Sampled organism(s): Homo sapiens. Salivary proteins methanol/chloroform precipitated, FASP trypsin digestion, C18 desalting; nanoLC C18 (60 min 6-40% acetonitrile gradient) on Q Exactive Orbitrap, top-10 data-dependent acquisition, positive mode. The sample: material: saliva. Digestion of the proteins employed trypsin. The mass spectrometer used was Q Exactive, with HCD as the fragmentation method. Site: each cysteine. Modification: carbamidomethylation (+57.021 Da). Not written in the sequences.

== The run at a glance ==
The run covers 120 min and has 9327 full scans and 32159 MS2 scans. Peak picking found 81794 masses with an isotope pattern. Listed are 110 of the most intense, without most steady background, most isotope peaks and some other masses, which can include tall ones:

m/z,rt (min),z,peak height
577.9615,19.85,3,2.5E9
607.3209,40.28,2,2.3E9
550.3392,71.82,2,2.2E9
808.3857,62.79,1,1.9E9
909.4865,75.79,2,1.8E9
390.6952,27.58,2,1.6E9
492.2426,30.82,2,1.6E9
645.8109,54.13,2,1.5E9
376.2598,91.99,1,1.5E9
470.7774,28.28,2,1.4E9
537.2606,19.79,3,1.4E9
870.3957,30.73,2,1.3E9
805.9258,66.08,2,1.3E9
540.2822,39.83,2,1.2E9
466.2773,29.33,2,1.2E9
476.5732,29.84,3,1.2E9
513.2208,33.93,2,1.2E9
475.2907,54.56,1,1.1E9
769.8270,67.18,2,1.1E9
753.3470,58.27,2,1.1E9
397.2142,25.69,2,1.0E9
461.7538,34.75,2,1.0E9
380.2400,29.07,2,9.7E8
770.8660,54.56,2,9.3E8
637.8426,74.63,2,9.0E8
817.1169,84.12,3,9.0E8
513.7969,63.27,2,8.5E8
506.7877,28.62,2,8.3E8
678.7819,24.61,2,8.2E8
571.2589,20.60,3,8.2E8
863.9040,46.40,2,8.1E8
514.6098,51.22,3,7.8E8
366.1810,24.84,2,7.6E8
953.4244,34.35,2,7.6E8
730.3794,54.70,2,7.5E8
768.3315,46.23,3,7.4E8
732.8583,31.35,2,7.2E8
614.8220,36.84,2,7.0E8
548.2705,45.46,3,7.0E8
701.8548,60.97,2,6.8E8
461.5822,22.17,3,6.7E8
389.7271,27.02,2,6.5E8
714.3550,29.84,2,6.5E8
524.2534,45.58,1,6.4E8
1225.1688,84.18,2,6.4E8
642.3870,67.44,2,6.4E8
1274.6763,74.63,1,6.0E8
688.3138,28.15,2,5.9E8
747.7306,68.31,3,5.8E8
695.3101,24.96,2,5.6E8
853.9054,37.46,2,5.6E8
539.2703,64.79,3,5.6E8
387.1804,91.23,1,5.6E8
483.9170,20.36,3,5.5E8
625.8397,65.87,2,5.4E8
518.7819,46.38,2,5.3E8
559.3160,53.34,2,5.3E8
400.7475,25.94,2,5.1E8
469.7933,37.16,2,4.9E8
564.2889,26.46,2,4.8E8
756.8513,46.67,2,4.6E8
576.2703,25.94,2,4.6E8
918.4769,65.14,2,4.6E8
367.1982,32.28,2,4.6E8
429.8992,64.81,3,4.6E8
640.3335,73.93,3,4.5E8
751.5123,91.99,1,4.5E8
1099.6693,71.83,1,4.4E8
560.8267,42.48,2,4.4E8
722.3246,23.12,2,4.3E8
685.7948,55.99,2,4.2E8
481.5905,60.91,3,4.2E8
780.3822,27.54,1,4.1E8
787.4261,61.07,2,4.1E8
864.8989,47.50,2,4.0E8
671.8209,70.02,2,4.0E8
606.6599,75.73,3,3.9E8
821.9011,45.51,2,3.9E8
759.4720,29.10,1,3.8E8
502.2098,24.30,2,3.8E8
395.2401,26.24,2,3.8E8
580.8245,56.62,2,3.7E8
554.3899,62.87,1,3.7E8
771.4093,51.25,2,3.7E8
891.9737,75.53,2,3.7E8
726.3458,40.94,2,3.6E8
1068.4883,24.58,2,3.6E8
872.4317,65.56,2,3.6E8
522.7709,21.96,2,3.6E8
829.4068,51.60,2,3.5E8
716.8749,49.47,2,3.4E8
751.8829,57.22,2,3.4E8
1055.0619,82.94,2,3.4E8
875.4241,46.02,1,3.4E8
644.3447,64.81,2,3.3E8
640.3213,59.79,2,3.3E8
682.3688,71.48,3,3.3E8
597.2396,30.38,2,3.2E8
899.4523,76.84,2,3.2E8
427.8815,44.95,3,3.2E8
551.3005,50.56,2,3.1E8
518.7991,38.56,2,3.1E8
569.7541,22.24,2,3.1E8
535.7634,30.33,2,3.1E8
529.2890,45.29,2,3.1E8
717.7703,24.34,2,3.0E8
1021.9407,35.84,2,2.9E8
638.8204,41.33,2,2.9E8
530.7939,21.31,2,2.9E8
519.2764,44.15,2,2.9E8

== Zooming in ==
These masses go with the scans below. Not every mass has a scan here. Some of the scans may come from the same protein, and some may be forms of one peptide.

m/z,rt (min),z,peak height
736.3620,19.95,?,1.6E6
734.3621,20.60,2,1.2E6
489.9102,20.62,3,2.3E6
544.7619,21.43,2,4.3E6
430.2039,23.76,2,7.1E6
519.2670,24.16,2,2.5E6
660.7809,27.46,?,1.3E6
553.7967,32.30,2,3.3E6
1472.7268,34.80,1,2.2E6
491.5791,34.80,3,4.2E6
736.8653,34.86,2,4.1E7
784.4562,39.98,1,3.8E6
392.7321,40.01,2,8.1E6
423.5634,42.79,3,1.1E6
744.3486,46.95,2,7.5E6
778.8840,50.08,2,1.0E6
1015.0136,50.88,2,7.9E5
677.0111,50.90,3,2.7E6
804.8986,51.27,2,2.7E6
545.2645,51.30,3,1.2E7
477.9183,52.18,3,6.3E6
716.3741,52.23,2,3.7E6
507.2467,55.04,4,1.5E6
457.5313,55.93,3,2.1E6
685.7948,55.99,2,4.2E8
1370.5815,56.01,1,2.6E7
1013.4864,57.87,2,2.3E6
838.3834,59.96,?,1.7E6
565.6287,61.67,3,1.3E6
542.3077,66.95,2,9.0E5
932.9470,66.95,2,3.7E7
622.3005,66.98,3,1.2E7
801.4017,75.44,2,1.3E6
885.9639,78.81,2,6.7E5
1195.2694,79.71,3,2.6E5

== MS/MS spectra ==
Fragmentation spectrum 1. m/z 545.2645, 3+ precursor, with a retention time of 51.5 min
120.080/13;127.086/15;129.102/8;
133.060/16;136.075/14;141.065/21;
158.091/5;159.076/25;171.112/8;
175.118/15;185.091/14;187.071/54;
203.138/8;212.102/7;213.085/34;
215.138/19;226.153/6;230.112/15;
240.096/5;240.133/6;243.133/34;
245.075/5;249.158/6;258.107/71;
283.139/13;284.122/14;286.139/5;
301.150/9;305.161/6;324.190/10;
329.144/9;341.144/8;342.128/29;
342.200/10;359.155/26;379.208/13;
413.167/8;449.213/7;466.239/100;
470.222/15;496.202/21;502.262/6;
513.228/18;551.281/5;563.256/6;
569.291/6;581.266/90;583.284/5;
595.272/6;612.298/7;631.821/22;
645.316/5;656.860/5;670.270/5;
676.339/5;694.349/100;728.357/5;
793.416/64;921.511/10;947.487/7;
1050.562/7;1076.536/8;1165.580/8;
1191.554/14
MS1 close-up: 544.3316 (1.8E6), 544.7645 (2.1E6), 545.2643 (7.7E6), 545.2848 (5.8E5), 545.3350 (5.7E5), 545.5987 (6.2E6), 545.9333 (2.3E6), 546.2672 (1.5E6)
Fragment ions: none made
Leading candidate: none found

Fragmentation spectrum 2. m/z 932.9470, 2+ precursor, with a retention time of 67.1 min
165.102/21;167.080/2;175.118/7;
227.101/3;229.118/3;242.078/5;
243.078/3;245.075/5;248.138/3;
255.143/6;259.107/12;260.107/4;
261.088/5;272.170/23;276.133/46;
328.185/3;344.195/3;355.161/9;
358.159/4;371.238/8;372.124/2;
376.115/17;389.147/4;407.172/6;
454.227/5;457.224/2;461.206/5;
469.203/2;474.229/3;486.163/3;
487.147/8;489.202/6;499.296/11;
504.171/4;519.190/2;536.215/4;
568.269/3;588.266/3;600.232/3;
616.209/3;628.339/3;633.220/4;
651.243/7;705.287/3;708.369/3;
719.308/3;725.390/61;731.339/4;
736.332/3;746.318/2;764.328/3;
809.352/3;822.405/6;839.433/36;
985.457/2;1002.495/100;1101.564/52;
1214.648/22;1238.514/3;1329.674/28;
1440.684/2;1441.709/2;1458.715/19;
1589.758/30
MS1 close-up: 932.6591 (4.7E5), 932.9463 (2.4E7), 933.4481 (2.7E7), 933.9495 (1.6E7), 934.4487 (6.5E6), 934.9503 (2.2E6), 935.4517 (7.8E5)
Fragment ions:
175.118	y1 +R
272.170	y2 +P
371.238	y3 +V
499.296	y4 +Q
628.339	y5 +E
725.390	y6 +P
839.433	y7 +N
1002.495	y8 +Y
1101.564	y9 +V
1214.648	y10 +L
1329.674	y11 +D
1458.715	y12 +E
1589.758	y13 +M
276.133	b2 +FQ
407.172	b3 +M
536.215	b4 +E
651.243	b5 +D
764.328	b6 +L
255.143	y2-17
708.369	y6-17
822.405	y7-17
259.107	b2-17
519.190	b4-17
746.318	b6-18
248.138	a2
736.332	a6
227.101	internal PE
229.118	internal DL
243.078	internal ME-18
245.075	internal ED
260.107	internal QM
261.088	internal ME
328.185	internal DLV
355.161	internal PEQ
358.159	internal EDL
376.115	internal MED
389.147	internal QME
454.227	internal PEQV
457.224	internal EDLV
469.203	internal NPEQ
474.229	internal VYNP
489.202	internal MEDL
504.171	internal QMED
Leading candidate: FQMEDLVYNPEQVPR
How sure: 99%
Not ruled out: none close
From: Alpha-2-macroglobulin-like protein 1 (A2ML1, A8K2U0)

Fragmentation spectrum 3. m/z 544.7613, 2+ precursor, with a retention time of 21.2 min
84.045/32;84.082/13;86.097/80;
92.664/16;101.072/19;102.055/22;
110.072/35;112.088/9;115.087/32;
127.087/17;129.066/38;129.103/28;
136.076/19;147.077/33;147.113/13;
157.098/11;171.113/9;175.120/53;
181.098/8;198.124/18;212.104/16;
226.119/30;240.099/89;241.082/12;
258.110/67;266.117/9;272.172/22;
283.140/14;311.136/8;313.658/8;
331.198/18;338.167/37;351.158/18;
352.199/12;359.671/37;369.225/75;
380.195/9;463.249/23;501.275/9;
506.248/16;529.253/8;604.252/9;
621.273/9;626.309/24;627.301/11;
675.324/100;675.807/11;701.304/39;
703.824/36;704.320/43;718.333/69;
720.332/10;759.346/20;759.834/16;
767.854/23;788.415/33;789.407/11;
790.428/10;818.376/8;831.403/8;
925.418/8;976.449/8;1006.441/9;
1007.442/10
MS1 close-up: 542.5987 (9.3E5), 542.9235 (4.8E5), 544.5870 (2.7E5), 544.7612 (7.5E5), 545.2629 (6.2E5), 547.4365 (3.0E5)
Fragment ions:
175.120	y1 +R
506.248	y3 +K(carb)C
621.273	y4 +D
311.136	y4(2+)
718.333	y5 +P
359.671	y5(2+)
831.403	y6 +L
258.110	b2 +EQ
604.252	y4-17
701.304	y5-17
351.158	y5-17(2+)
240.099	b2-18
241.082	b2-17
102.055	a1
84.045	immonium E-18
86.097	immonium L/I
101.072	immonium Q
112.088	immonium R-17
Leading candidate: EQLPDK(carb)CR
How sure: 90%
Not ruled out: none close
From: Alpha-2-macroglobulin-like protein 1 (A2ML1, A8K2U0)

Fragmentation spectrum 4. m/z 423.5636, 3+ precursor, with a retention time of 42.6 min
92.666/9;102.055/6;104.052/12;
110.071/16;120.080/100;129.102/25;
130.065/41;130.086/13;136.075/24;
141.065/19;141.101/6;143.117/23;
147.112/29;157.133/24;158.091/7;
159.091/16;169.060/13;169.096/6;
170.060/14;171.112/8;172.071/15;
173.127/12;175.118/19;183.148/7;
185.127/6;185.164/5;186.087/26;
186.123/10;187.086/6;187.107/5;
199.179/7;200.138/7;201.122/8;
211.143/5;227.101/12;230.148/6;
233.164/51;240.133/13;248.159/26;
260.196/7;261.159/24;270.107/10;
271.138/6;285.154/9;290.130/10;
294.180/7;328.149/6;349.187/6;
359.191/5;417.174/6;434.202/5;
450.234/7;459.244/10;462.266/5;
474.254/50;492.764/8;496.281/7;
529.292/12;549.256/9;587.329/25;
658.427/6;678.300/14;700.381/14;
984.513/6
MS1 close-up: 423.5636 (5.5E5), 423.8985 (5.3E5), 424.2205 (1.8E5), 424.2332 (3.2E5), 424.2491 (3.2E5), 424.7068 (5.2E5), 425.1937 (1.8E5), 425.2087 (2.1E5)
Fragment ions:
147.112	y1 +K
349.187	y3 +AM
450.234	y4 +T
700.381	y6 +LH
984.513	y9 +GNL
492.764	y9(2+)
186.087	b2 +AN
285.154	b3 +V
129.102	y1-18
130.086	y1-17
169.060	b2-17
158.091	a2
104.052	immonium M
110.071	immonium H
Leading candidate: ANVGNLLHTAMK
How sure: 99%
Not ruled out: none close
From: Alpha-2-macroglobulin-like protein 1 (A2ML1, A8K2U0)

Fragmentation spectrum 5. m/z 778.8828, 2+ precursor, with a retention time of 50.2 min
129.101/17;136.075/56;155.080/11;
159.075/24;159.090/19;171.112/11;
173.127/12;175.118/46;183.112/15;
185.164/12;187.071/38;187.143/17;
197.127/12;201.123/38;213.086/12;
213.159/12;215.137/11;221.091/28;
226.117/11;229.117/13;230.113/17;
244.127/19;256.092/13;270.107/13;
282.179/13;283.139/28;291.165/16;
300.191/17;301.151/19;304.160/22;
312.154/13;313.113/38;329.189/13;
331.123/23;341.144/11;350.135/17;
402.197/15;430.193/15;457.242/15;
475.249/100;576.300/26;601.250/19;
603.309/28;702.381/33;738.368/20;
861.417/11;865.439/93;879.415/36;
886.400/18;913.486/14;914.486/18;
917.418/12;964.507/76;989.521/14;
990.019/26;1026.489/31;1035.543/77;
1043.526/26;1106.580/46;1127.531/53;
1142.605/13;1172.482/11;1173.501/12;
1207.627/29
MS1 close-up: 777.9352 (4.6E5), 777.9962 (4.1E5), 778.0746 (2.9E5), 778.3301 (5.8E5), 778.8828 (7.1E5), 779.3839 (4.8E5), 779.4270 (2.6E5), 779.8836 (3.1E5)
Fragment ions:
175.118	y1 +R
304.160	y2 +E
603.309	y5 +AVE
702.381	y6 +V
865.439	y7 +Y
964.507	y8 +V
1035.543	y9 +A
1106.580	y10 +A
1207.627	y11 +T
221.091	b2 +YG
350.135	b3 +E
226.117	internal TAA-18
244.127	internal TAA
136.075	immonium Y
Leading candidate: YGETAAVYVAVEER
How sure: 99%
Not ruled out: none close
From: Polymeric immunoglobulin receptor (PIGR, P01833)

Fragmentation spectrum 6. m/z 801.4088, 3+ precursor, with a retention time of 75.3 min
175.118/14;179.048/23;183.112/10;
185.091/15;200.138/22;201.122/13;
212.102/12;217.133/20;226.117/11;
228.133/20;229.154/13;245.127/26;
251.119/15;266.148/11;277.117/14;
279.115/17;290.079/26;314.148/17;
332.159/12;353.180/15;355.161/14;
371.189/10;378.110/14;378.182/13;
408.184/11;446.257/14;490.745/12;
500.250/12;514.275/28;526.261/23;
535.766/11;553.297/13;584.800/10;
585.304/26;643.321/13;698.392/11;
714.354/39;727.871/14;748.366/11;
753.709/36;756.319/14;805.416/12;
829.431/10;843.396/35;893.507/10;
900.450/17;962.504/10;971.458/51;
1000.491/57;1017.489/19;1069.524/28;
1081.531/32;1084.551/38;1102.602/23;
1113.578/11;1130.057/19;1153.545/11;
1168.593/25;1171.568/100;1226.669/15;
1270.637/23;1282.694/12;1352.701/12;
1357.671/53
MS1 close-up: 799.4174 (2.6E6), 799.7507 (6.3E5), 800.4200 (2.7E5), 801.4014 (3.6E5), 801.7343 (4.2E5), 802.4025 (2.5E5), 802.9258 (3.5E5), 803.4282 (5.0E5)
Fragment ions: none made
Leading candidate: no confident match

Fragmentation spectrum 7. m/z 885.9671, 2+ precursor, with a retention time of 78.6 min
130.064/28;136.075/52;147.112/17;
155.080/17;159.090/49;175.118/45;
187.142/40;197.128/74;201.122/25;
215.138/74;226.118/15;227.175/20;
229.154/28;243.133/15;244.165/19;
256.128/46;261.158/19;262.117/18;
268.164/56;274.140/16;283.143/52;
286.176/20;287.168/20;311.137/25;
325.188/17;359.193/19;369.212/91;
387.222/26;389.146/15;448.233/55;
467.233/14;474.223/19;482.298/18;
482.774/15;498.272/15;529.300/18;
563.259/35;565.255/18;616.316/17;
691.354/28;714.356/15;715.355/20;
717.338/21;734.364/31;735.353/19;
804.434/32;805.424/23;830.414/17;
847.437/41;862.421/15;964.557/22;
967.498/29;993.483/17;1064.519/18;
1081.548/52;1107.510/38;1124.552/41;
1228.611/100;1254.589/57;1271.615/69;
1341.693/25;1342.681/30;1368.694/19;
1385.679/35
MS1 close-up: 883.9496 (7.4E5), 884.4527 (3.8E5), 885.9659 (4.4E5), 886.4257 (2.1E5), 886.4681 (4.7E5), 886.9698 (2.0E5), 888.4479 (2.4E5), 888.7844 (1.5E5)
Fragment ions: none made
Leading candidate: not identified

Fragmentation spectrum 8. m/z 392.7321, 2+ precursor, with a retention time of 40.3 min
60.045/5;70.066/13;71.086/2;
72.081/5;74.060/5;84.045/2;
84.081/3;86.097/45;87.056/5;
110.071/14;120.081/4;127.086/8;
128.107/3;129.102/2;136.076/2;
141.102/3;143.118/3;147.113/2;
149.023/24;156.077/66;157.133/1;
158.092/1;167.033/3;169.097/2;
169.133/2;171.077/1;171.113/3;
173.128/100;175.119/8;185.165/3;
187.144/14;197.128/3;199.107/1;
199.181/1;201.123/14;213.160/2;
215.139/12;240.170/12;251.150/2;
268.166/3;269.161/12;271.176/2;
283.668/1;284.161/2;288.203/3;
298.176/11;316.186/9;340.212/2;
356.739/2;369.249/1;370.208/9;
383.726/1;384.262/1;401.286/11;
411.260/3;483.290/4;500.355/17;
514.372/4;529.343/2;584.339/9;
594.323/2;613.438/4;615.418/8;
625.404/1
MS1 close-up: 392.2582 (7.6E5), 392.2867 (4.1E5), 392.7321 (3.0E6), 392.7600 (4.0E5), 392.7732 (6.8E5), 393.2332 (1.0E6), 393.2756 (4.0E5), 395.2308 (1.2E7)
Fragment ions:
156.077	y1 +H
269.161	y2 +I
370.208	y3 +T
483.290	y4 +L
584.339	y5 +T
201.123	b2 +SL
251.150	y2-18
283.668	y5-18(2+)
340.212	y6-18(2+)
284.161	b3-18
60.045	a1
173.128	a2
383.726	parent-18(2+)
187.144	internal LT-28
197.128	internal LT-18
215.139	internal LT
298.176	internal TLT-18
316.186	internal TLT
74.060	immonium T
86.097	immonium L/I
110.071	immonium H
Leading candidate: SLTLTIH
How sure: 98%
Not ruled out: none close
From: Alpha-2-macroglobulin-like protein 1 (A2ML1, A8K2U0)

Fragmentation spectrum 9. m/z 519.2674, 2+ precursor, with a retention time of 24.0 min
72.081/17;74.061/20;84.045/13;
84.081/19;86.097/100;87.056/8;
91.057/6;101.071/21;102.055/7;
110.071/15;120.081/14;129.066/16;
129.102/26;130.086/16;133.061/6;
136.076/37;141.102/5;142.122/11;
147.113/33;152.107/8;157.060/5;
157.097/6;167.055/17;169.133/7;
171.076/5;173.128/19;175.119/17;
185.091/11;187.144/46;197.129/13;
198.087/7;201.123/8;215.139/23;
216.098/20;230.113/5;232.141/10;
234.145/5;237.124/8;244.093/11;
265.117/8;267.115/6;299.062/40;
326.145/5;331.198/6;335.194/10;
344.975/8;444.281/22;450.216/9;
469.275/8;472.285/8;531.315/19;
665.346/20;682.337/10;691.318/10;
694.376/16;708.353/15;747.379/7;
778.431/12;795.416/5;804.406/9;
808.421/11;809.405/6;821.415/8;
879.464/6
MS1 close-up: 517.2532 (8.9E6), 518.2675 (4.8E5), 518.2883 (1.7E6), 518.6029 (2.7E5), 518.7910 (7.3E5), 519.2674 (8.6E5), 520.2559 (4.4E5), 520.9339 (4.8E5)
Fragment ions:
147.113	y1 +K
234.145	y2 +S
694.376	y6
216.098	b2 +TN
691.318	b6
804.406	b7 +L
129.102	y1-18
130.086	y1-17
198.087	b2-18
326.145	b3-18
74.061	a1
84.045	immonium Q-17
84.081	immonium K-17
86.097	immonium L/I
87.056	immonium N
101.071	immonium Q
Leading candidate: TNQM(ox)LSLSK
How sure: 99%
Not ruled out: none close
From: Histone-lysine N-methyltransferase, H3 lysine-36 specific (NSD1, Q96L73)

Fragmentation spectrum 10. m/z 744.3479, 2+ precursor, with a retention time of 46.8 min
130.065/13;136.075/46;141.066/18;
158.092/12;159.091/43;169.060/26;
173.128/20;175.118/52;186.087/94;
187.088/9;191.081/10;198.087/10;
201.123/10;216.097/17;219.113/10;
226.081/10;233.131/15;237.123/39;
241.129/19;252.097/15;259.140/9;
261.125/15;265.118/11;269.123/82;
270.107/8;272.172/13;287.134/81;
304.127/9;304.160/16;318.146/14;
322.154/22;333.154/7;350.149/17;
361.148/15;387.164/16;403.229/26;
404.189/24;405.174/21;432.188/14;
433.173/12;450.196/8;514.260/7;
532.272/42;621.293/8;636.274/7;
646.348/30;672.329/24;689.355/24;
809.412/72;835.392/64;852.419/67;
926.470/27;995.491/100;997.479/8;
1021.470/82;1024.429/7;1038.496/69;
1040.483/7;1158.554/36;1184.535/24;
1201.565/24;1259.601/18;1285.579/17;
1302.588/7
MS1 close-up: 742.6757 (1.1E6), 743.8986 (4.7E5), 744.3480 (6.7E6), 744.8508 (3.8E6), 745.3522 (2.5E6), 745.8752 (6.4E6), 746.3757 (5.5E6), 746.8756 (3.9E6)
Fragment ions:
175.118	y1 +R
304.160	y2 +E
403.229	y3 +V
532.272	y4 +E
689.355	y5 +R(cit)
852.419	y6 +Y
1038.496	y7 +W
1201.565	y8 +Y
186.087	b2 +AN
287.134	b3 +T
450.196	b4 +Y
636.274	b5 +W
1184.535	b9
514.260	y4-18
672.329	y5-17
835.392	y6-17
1021.470	y7-17
1285.579	y9-17
169.060	b2-17
269.123	b3-18
270.107	b3-17
432.188	b4-18
433.173	b4-17
158.092	a2
259.140	a3
198.087	internal NT-18
216.097	internal NT
237.123	internal TY-28
265.118	internal TY
322.154	internal YW-28
350.149	internal YW
136.075	immonium Y
159.091	immonium W
187.088	b2 M+1
Leading candidate: ANTYWYR(cit)EVER
How sure: 90%
Not ruled out: none close
From: Alpha-2-macroglobulin-like protein 1 (A2ML1, A8K2U0)

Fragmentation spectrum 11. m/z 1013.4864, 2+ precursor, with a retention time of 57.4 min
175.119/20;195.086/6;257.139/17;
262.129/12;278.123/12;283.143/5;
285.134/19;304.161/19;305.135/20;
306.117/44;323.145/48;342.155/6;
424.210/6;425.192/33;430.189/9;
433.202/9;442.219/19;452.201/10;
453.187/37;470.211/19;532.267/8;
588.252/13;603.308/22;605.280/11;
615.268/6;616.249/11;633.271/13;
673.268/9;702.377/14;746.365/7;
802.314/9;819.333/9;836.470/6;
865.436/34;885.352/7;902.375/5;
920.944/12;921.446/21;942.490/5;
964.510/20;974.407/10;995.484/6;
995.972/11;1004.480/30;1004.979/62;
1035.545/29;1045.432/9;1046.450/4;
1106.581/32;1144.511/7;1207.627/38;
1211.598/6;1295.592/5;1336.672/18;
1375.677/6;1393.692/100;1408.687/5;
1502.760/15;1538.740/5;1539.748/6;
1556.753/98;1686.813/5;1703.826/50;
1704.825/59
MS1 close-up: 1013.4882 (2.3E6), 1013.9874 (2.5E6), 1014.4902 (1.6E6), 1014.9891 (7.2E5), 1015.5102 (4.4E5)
Relative to scan 5, this peptide measures about 469.21 Da heavier. Recurring here: scan 5's y2, y5, y6, y7, y8, y9, y10 and y11. Moved by the same mass: that scan's b3 to 819.333 (b7 here).
Fragment ions:
175.119	y1 +R
304.161	y2 +E
433.202	y3 +E
532.267	y4 +V
603.308	y5 +A
702.377	y6 +V
865.436	y7 +Y
964.510	y8 +V
1035.545	y9 +A
1106.581	y10 +A
1207.627	y11 +T
1336.672	y12 +E
1393.692	y13 +G
1556.753	y14 +Y
1703.826	y15 +F
920.944	y16(2+) +H
323.145	b3 +QGH
470.211	b4 +F
633.271	b5 +Y
819.333	b7 +GE
1375.677	y13-18
1538.740	y14-18
305.135	b3-18
306.117	b3-17
452.201	b4-18
453.187	b4-17
615.268	b5-18
616.249	b5-17
673.268	b6-17
802.314	b7-17
902.375	b8-18
1045.432	b10-17
1144.511	b11-17
442.219	a4
605.280	a5
1004.480	parent-18(2+)
1004.979	parent-17(2+)
195.086	internal GH
257.139	internal HF-28
285.134	internal HF
342.155	internal GHF
921.446	y16(2+) M+1
1539.748	y14-18 M+1
1704.825	y15 M+1
Leading candidate: QGHFYGETAAVYVAVEER
How sure: 99%
Not ruled out: none close
From: Polymeric immunoglobulin receptor (PIGR, P01833)

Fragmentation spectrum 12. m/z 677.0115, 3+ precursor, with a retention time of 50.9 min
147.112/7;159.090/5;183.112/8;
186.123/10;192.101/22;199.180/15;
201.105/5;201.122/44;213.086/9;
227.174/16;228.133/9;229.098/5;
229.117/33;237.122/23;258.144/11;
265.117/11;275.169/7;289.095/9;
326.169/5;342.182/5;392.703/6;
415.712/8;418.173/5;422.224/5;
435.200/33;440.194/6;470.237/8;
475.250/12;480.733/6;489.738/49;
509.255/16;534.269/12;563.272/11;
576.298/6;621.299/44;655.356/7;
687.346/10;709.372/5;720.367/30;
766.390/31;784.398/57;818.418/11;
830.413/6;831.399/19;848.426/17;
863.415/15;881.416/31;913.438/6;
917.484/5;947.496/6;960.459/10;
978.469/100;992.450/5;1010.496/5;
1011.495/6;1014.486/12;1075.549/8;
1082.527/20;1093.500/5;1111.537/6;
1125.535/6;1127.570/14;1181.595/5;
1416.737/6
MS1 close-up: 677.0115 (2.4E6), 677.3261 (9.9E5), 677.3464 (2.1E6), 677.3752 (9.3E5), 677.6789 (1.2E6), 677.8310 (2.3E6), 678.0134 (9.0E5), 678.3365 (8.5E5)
Fragment ions:
147.112	y1 +K
275.169	y2 +Q
435.200	y3 +C
534.269	y4 +V
621.299	y5 +S
720.367	y6 +V
848.426	y7 +Q
947.496	y8 +V
1075.549	y10 +GA
1416.737	y13 +PML
265.117	b2 +YT
1011.495	b9
1082.527	b10 +A
1181.595	b11 +V
258.144	y2-17
418.173	y3-17
830.413	y7-18
831.399	y7-17
415.712	y7-18(2+)
237.122	a2
228.133	internal GAV
342.182	internal PML
Leading candidate: YTYGKPMLGAVQVSVCQK
How sure: 99%
Not ruled out: none close
From: Alpha-2-macroglobulin-like protein 1 (A2ML1, A8K2U0)
Likely also present: DLFPDGSISSSTK, charge 2, m/z 677.33; its peaks: b2 229.117, y4 422.224, y5 509.255, y7 709.372, y8 766.390, y9 881.416, y10 978.469, y11 1125.535

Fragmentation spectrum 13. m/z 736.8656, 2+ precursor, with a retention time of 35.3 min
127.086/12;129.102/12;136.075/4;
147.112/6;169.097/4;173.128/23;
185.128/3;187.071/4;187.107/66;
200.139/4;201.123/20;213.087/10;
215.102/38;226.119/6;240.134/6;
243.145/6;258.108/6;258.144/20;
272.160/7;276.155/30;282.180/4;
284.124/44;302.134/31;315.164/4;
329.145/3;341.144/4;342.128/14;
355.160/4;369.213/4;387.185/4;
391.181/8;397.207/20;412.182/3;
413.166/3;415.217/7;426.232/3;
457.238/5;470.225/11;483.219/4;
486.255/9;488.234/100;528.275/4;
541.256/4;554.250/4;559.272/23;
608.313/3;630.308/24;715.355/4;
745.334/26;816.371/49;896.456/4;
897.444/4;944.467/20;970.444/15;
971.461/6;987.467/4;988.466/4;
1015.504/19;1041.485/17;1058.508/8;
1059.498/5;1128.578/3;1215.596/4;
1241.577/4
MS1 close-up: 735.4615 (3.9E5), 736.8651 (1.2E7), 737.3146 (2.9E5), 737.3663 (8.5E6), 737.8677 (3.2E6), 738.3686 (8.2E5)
Fragment ions:
147.112	y1 +K
276.155	y2 +E
391.181	y3 +D
488.234	y4 +P
559.272	y5 +A
630.308	y6 +A
745.334	y7 +D
816.371	y8 +A
987.467	y9 +K(carb)
1058.508	y10 +A
215.102	b2 +DV
302.134	b3 +S
415.217	b4 +L
486.255	b5 +A
129.102	y1-18
258.144	y2-18
470.225	y4-18
541.256	y5-18
970.444	y9-17
1041.485	y10-17
284.124	b3-18
397.207	b4-18
187.107	a2
169.097	internal AP
173.128	internal SL-28
185.128	internal LA
187.071	internal AD
201.123	internal SL
213.087	internal PD
240.134	internal AAP
243.145	internal AK(carb)
258.108	internal ADA
272.160	internal SLA
329.145	internal ADAA
342.128	internal PDE
355.160	internal DAAP
413.166	internal APDE
988.466	y9 M+1
Leading candidate: DVSLAK(carb)ADAAPDEK
How sure: 90%
Not ruled out: none close
From: Polymeric immunoglobulin receptor (PIGR, P01833)

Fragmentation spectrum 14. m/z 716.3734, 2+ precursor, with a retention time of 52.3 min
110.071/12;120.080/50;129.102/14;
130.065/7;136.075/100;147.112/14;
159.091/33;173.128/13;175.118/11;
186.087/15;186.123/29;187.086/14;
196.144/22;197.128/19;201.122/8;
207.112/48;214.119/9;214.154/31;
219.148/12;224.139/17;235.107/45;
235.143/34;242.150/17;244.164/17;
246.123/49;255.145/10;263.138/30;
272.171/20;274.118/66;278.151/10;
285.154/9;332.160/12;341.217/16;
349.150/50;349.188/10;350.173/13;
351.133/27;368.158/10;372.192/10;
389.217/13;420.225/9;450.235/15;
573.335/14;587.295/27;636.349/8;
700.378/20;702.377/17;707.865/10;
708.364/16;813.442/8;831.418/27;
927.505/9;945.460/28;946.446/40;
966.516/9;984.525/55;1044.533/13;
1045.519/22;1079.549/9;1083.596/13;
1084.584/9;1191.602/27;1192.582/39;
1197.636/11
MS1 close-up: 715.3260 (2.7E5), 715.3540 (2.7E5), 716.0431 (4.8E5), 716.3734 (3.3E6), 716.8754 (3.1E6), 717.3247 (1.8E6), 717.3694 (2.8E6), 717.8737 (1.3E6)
Compared with scan 4, the neutral mass is about 163.06 Da heavier. Shared peaks include that scan's y1, y3, y4, y6 and y9. Shifted by that mass: scan 4's b2 to 349.150 (b3 here).
Fragment ions:
147.112	y1 +K
278.151	y2 +M
349.188	y3 +A
450.235	y4 +T
587.295	y5 +H
700.378	y6 +L
927.505	y8 +NL
984.525	y9 +G
1083.596	y10 +V
1197.636	y11 +N
235.107	b2 +YA
349.150	b3 +N
129.102	y1-18
332.160	y3-17
966.516	y9-18
207.112	a2
285.154	internal ANV
341.217	internal NLL
110.071	immonium H
136.075	immonium Y
Leading candidate: YANVGNLLHTAMK
How sure: 99%
Not ruled out: none close
From: Alpha-2-macroglobulin-like protein 1 (A2ML1, A8K2U0)

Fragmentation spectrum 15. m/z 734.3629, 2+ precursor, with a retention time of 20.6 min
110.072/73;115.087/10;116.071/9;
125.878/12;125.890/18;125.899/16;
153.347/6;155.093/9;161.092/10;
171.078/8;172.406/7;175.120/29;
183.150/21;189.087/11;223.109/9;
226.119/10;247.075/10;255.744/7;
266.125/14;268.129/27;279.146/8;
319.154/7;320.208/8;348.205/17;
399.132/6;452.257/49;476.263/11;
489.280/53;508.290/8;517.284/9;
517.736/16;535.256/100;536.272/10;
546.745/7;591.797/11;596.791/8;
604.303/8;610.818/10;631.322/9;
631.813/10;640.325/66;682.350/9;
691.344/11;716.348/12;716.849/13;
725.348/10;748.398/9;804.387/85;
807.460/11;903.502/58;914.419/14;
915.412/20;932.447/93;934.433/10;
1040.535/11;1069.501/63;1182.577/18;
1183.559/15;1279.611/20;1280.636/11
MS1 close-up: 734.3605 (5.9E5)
Fragment ions:
175.120	y1 +R
489.280	y4 +SQV
604.303	y5 +D
804.387	y7 +AE
932.447	y8 +Q
1069.501	y9 +H
535.256	y9(2+)
1182.577	y10 +L
591.797	y10(2+)
640.325	y11(2+) +P
189.087	b2 +ST
915.412	y8-17
631.322	y11-18(2+)
631.813	y11-17(2+)
171.078	b2-18
268.129	b3-18
161.092	a2
725.348	parent-18(2+)
266.125	internal HQ
348.205	internal PLH
476.263	internal PLHQ
110.072	immonium H
Leading candidate: STPLHQAEDSQVR
How sure: 99%
Not ruled out: none close
From: Alpha-2-macroglobulin-like protein 1 (A2ML1, A8K2U0)

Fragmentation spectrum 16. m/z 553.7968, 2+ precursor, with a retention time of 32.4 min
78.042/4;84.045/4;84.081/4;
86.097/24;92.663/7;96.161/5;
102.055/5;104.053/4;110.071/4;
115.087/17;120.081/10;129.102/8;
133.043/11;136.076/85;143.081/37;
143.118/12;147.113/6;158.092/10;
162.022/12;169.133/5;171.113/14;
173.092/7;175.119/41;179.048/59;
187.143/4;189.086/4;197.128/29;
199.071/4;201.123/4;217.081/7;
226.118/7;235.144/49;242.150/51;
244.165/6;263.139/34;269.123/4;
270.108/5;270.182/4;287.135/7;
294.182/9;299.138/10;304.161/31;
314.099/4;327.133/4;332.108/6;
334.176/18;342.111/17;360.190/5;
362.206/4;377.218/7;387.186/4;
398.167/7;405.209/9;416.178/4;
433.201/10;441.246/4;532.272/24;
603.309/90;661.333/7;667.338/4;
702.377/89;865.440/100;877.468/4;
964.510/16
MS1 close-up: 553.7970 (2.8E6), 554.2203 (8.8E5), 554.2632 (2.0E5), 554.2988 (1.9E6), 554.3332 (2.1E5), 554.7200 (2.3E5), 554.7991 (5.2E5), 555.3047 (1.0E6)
Against scan 5, the neutral mass is about 450.17 Da lighter. Recurring here: that scan's y1, y2, y5, y6, y7 and y8.
Fragment ions:
175.119	y1 +R
304.161	y2 +E
433.201	y3 +E
532.272	y4 +V
603.309	y5 +A
702.377	y6 +V
865.440	y7 +Y
964.510	y8 +V
143.081	b2 +AA
242.150	b3 +V
405.209	b4 +Y
158.092	y1-17
287.135	y2-17
416.178	y3-17
115.087	a2
377.218	a4
143.118	internal AV-28
171.113	internal AV
235.144	internal VY-28
263.139	internal VY
270.182	internal VAV
334.176	internal AVY
362.206	internal VYV
84.045	immonium E-18
102.055	immonium E
136.076	immonium Y
Leading candidate: AAVYVAVEER
How sure: 99%
Not ruled out: none close
From: Polymeric immunoglobulin receptor (PIGR, P01833)

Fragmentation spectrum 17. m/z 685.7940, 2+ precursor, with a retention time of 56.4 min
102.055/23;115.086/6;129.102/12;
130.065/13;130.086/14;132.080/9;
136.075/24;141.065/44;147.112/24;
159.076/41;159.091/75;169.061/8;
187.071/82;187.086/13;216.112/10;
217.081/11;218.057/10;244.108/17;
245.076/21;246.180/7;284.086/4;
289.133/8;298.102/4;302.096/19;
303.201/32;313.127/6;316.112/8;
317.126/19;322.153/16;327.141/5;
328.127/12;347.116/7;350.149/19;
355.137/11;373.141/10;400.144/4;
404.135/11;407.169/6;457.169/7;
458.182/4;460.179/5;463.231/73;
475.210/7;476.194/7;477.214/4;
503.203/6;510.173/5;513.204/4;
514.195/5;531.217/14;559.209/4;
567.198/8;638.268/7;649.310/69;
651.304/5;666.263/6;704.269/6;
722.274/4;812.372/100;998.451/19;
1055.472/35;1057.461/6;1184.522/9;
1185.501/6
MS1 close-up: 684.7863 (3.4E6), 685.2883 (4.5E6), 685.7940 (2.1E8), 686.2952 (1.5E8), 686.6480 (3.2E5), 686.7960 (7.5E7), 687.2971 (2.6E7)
Fragment ions:
147.112	y1 +K
246.180	y2 +V
303.201	y3 +G
463.231	y4 +C
649.310	y5 +W
812.372	y6 +Y
998.451	y7 +W
1055.472	y8 +G
1184.522	y9 +E
187.071	b2 +AD
316.112	b3 +E
559.209	b5 +GW
722.274	b6 +Y
129.102	y1-18
130.086	y1-17
169.061	b2-18
298.102	b3-18
704.269	b6-18
159.076	a2
531.217	a5
216.112	internal GW-28
217.081	internal DE-28
218.057	internal CG
244.108	internal GW
245.076	internal DE
284.086	internal DEG-18
302.096	internal DEG
317.126	internal CGV
322.153	internal WY-28
347.116	internal WC
350.149	internal WY
404.135	internal WCG
407.169	internal GWY
503.203	internal WCGV
567.198	internal YWCG
102.055	immonium E
136.075	immonium Y
159.091	immonium W
Leading candidate: ADEGWYWCGVK
How sure: 99%
Not ruled out: none close
From: Polymeric immunoglobulin receptor (PIGR, P01833)

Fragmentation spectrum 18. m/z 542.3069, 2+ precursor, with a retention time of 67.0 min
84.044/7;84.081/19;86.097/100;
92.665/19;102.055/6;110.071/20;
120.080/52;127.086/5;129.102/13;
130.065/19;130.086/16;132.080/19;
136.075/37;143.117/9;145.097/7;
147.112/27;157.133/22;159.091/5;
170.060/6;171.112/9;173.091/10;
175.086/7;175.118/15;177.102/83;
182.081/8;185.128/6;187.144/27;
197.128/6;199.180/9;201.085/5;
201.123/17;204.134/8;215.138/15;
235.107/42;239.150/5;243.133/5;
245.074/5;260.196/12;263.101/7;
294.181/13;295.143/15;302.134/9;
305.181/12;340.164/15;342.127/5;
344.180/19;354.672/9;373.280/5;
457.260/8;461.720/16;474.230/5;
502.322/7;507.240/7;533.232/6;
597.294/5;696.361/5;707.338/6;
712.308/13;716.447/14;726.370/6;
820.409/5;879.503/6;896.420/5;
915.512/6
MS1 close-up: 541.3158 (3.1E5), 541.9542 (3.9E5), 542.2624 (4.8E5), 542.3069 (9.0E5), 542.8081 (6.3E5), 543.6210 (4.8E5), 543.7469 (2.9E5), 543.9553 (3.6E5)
Fragment ions:
147.112	y1 +K
260.196	y2 +L
373.280	y3 +L
502.322	y4 +E
235.107	b2 +FS
129.102	y1-18
130.086	y1-17
84.044	immonium E-18
84.081	immonium K-17
86.097	immonium L/I
102.055	immonium E
120.080	immonium F
Leading candidate: FSSFLELLK
How sure: 80%
Not ruled out: none close
From: Serine/threonine-protein kinase ATR (ATR, Q13535), if the peptide is right

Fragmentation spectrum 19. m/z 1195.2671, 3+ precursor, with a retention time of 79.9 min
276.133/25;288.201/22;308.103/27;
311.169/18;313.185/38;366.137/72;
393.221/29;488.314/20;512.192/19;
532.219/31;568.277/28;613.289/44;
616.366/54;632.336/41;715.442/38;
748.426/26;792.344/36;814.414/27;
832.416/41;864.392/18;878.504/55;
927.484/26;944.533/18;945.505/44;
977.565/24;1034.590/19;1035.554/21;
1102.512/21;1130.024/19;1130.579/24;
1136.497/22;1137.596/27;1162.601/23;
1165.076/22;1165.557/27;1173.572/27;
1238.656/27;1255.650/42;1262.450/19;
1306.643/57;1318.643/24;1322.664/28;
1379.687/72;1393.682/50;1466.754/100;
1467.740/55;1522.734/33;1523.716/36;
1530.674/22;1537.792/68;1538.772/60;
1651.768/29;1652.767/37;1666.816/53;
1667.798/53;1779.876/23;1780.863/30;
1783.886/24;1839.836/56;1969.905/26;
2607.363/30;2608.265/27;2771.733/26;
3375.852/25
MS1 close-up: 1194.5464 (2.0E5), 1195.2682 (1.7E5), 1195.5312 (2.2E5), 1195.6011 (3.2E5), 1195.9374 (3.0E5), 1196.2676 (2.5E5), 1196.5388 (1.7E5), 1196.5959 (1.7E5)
Fragment ions:
288.201	y2 +LR
488.314	y4 +TV
616.366	y5 +Q
715.442	y6 +V
878.504	y7 +Y
977.565	y8 +V
1137.596	y9 +C
1322.664	y11 +QG
1379.687	y12 +G
1466.754	y13 +S
1537.792	y14 +A
1666.816	y15 +E
1779.876	y16 +L
1165.076	y21(2+)
832.416	b7
945.505	b8 +L
1255.650	b11 +PNV
814.414	b7-18
927.484	b8-18
1238.656	b11-17
1522.734	b14-18
1523.716	b14-17
311.169	internal PNV
Leading candidate: LVFQQDTLPNVPGMYTLEASGQGCVYVQTVLR
How sure: 99%
Not ruled out: none close
From: Alpha-2-macroglobulin-like protein 1 (A2ML1, A8K2U0)

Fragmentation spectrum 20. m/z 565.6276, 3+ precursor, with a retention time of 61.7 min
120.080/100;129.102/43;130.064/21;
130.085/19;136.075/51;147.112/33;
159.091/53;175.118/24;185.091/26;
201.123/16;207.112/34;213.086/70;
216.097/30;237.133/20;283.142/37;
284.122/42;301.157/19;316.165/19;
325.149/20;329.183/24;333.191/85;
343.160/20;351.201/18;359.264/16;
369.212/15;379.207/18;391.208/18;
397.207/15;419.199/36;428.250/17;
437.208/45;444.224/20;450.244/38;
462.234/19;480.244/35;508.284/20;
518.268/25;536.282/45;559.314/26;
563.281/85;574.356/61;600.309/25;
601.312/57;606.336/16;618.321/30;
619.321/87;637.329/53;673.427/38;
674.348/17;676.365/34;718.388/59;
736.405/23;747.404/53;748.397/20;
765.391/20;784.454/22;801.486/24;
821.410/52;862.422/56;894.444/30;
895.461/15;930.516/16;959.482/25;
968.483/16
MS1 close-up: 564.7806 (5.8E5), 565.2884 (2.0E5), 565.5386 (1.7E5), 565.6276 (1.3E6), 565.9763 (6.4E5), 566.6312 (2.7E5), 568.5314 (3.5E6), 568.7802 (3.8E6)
Fragment ions:
147.112	y1 +K
333.191	y2 +W
462.234	y3 +E
563.281	y4 +T
676.365	y5 +I
747.404	y6 +A
862.422	y7 +D
959.482	y8 +P
480.244	y8(2+)
536.282	b5
637.329	b6 +T
129.102	y1-18
130.085	y1-17
316.165	y2-17
444.224	y3-18
419.199	b4-18
518.268	b5-18
619.321	b6-18
718.388	b7-18
508.284	a5
185.091	internal PD-28
201.123	internal VT
213.086	internal PD
237.133	internal VH
284.122	internal PDA
397.207	internal PDAI
159.091	immonium W
Leading candidate: EAVHVTVPDAITEWK
How sure: 99%
Not ruled out: none close
From: Alpha-2-macroglobulin-like protein 1 (A2ML1, A8K2U0)

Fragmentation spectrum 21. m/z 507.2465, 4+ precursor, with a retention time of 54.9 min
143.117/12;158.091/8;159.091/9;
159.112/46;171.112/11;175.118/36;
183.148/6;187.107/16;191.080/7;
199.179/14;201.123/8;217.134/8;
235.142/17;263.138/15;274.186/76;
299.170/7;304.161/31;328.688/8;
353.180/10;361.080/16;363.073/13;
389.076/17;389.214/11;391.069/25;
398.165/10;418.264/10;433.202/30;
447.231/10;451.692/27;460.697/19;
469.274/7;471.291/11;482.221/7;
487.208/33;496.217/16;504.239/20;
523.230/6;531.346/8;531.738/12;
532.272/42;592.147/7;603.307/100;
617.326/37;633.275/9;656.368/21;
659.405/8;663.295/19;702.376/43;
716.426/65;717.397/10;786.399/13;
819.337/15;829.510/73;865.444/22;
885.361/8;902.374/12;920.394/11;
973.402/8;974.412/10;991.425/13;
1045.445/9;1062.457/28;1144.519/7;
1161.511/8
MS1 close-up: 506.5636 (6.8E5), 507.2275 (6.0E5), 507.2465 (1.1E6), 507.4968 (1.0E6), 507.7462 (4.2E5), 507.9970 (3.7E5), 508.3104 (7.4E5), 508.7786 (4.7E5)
Same neutral mass as scan 11, in a different charge state, but 2 min earlier. Recurring here: scan 11's b7, y1, y2, y3, y4, y5, y6 and y7.
Fragment ions:
175.118	y1 +R
304.161	y2 +E
433.202	y3 +E
532.272	y4 +V
603.307	y5 +A
702.376	y6 +V
865.444	y7 +Y
633.275	b5
819.337	b7 +GE
920.394	b8 +T
460.697	b8(2+)
991.425	b9 +A
496.217	b9(2+)
1062.457	b10 +A
531.738	b10(2+)
902.374	b8-18
451.692	b8-18(2+)
973.402	b9-18
974.412	b9-17
487.208	b9-18(2+)
1045.445	b10-17
1144.519	b11-17
158.091	a2
143.117	internal AV-28
171.112	internal AV
235.142	internal VY-28
263.138	internal VY
Leading candidate: QGHFYGETAAVYVAVEER
How sure: 99%
Not ruled out: none close
From: Polymeric immunoglobulin receptor (PIGR, P01833)

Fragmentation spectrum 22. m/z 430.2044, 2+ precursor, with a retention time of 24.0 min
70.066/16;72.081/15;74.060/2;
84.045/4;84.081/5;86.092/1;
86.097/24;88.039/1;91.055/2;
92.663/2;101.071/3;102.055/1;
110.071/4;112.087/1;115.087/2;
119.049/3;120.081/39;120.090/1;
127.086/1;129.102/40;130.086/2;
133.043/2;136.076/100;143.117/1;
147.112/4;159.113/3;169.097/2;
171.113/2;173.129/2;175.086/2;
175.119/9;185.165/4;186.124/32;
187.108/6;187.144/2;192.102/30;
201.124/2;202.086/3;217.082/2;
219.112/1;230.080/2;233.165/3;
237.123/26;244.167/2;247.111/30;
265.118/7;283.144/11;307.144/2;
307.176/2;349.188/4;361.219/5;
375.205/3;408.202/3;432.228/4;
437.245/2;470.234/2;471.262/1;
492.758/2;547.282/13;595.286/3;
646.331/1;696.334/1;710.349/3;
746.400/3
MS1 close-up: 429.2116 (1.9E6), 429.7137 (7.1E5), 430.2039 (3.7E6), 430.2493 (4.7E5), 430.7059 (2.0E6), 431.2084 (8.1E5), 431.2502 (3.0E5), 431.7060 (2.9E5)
Fragment ions:
247.111	y2 +PM
375.205	y3 +K
432.228	y4 +G
595.286	y5 +Y
696.334	y6 +T
265.118	b2 +YT
710.349	b6
237.123	a2
349.188	internal YGK
70.066	immonium P
74.060	immonium T
84.081	immonium K-17
136.076	immonium Y
Leading candidate: YTYGKPM
How sure: 85%
Not ruled out: none close
From: Alpha-2-macroglobulin-like protein 1 (A2ML1, A8K2U0)

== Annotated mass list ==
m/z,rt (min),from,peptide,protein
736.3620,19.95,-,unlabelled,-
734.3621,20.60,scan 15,STPLHQAEDSQVR,A2ML1
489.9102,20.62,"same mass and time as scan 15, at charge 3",STPLHQAEDSQVR,A2ML1
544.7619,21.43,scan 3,EQLPDK(carb)CR,A2ML1
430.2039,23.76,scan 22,YTYGKPM,A2ML1
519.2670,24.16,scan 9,TNQM(ox)LSLSK,NSD1
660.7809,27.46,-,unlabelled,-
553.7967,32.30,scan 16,AAVYVAVEER,PIGR
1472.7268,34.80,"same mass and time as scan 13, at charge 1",DVSLAK(carb)ADAAPDEK,PIGR
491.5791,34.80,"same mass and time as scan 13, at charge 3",DVSLAK(carb)ADAAPDEK,PIGR
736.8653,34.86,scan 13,DVSLAK(carb)ADAAPDEK,PIGR
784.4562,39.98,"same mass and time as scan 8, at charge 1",SLTLTIH,A2ML1
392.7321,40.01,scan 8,SLTLTIH,A2ML1
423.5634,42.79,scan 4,ANVGNLLHTAMK,A2ML1
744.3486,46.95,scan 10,ANTYWYR(cit)EVER,A2ML1
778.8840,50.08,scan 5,YGETAAVYVAVEER,PIGR
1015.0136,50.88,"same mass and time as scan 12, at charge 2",YTYGKPMLGAVQVSVCQK,A2ML1
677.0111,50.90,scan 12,YTYGKPMLGAVQVSVCQK,A2ML1
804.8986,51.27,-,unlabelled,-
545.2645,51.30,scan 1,unlabelled,-
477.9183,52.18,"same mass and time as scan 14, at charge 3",YANVGNLLHTAMK,A2ML1
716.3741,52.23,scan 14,YANVGNLLHTAMK,A2ML1
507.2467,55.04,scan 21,QGHFYGETAAVYVAVEER,PIGR
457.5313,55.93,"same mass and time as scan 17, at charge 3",ADEGWYWCGVK,PIGR
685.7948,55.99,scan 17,ADEGWYWCGVK,PIGR
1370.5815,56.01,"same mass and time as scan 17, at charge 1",ADEGWYWCGVK,PIGR
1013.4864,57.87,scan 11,QGHFYGETAAVYVAVEER,PIGR
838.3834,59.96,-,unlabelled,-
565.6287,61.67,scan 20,EAVHVTVPDAITEWK,A2ML1
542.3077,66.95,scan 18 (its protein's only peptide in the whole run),FSSFLELLK (uncertain),"ATR, if the peptide is right (rests on one peptide)"
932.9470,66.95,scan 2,FQMEDLVYNPEQVPR,A2ML1
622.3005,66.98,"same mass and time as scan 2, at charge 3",FQMEDLVYNPEQVPR,A2ML1
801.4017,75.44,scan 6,unlabelled,-
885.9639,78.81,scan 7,unlabelled,-
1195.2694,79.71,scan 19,LVFQQDTLPNVPGMYTLEASGQGCVYVQTVLR,A2ML1

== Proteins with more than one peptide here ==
- Scans 2, 3, 4, 8, 10, 12, 14, 15, 19, 20 and 22: 11 peptides of Alpha-2-macroglobulin-like protein 1 (A2ML1, A8K2U0). These scans cover residues 244-280, 419-433, 718-730, 750-764, 1076-1088, 1284-1315 and 1346-1352 of its 1454 residues.
- Scans 5, 11, 13, 16, 17 and 21: 5 peptides of Polymeric immunoglobulin receptor (PIGR, P01833). These scans cover residues 537-565 and 572-585 of its 764 residues.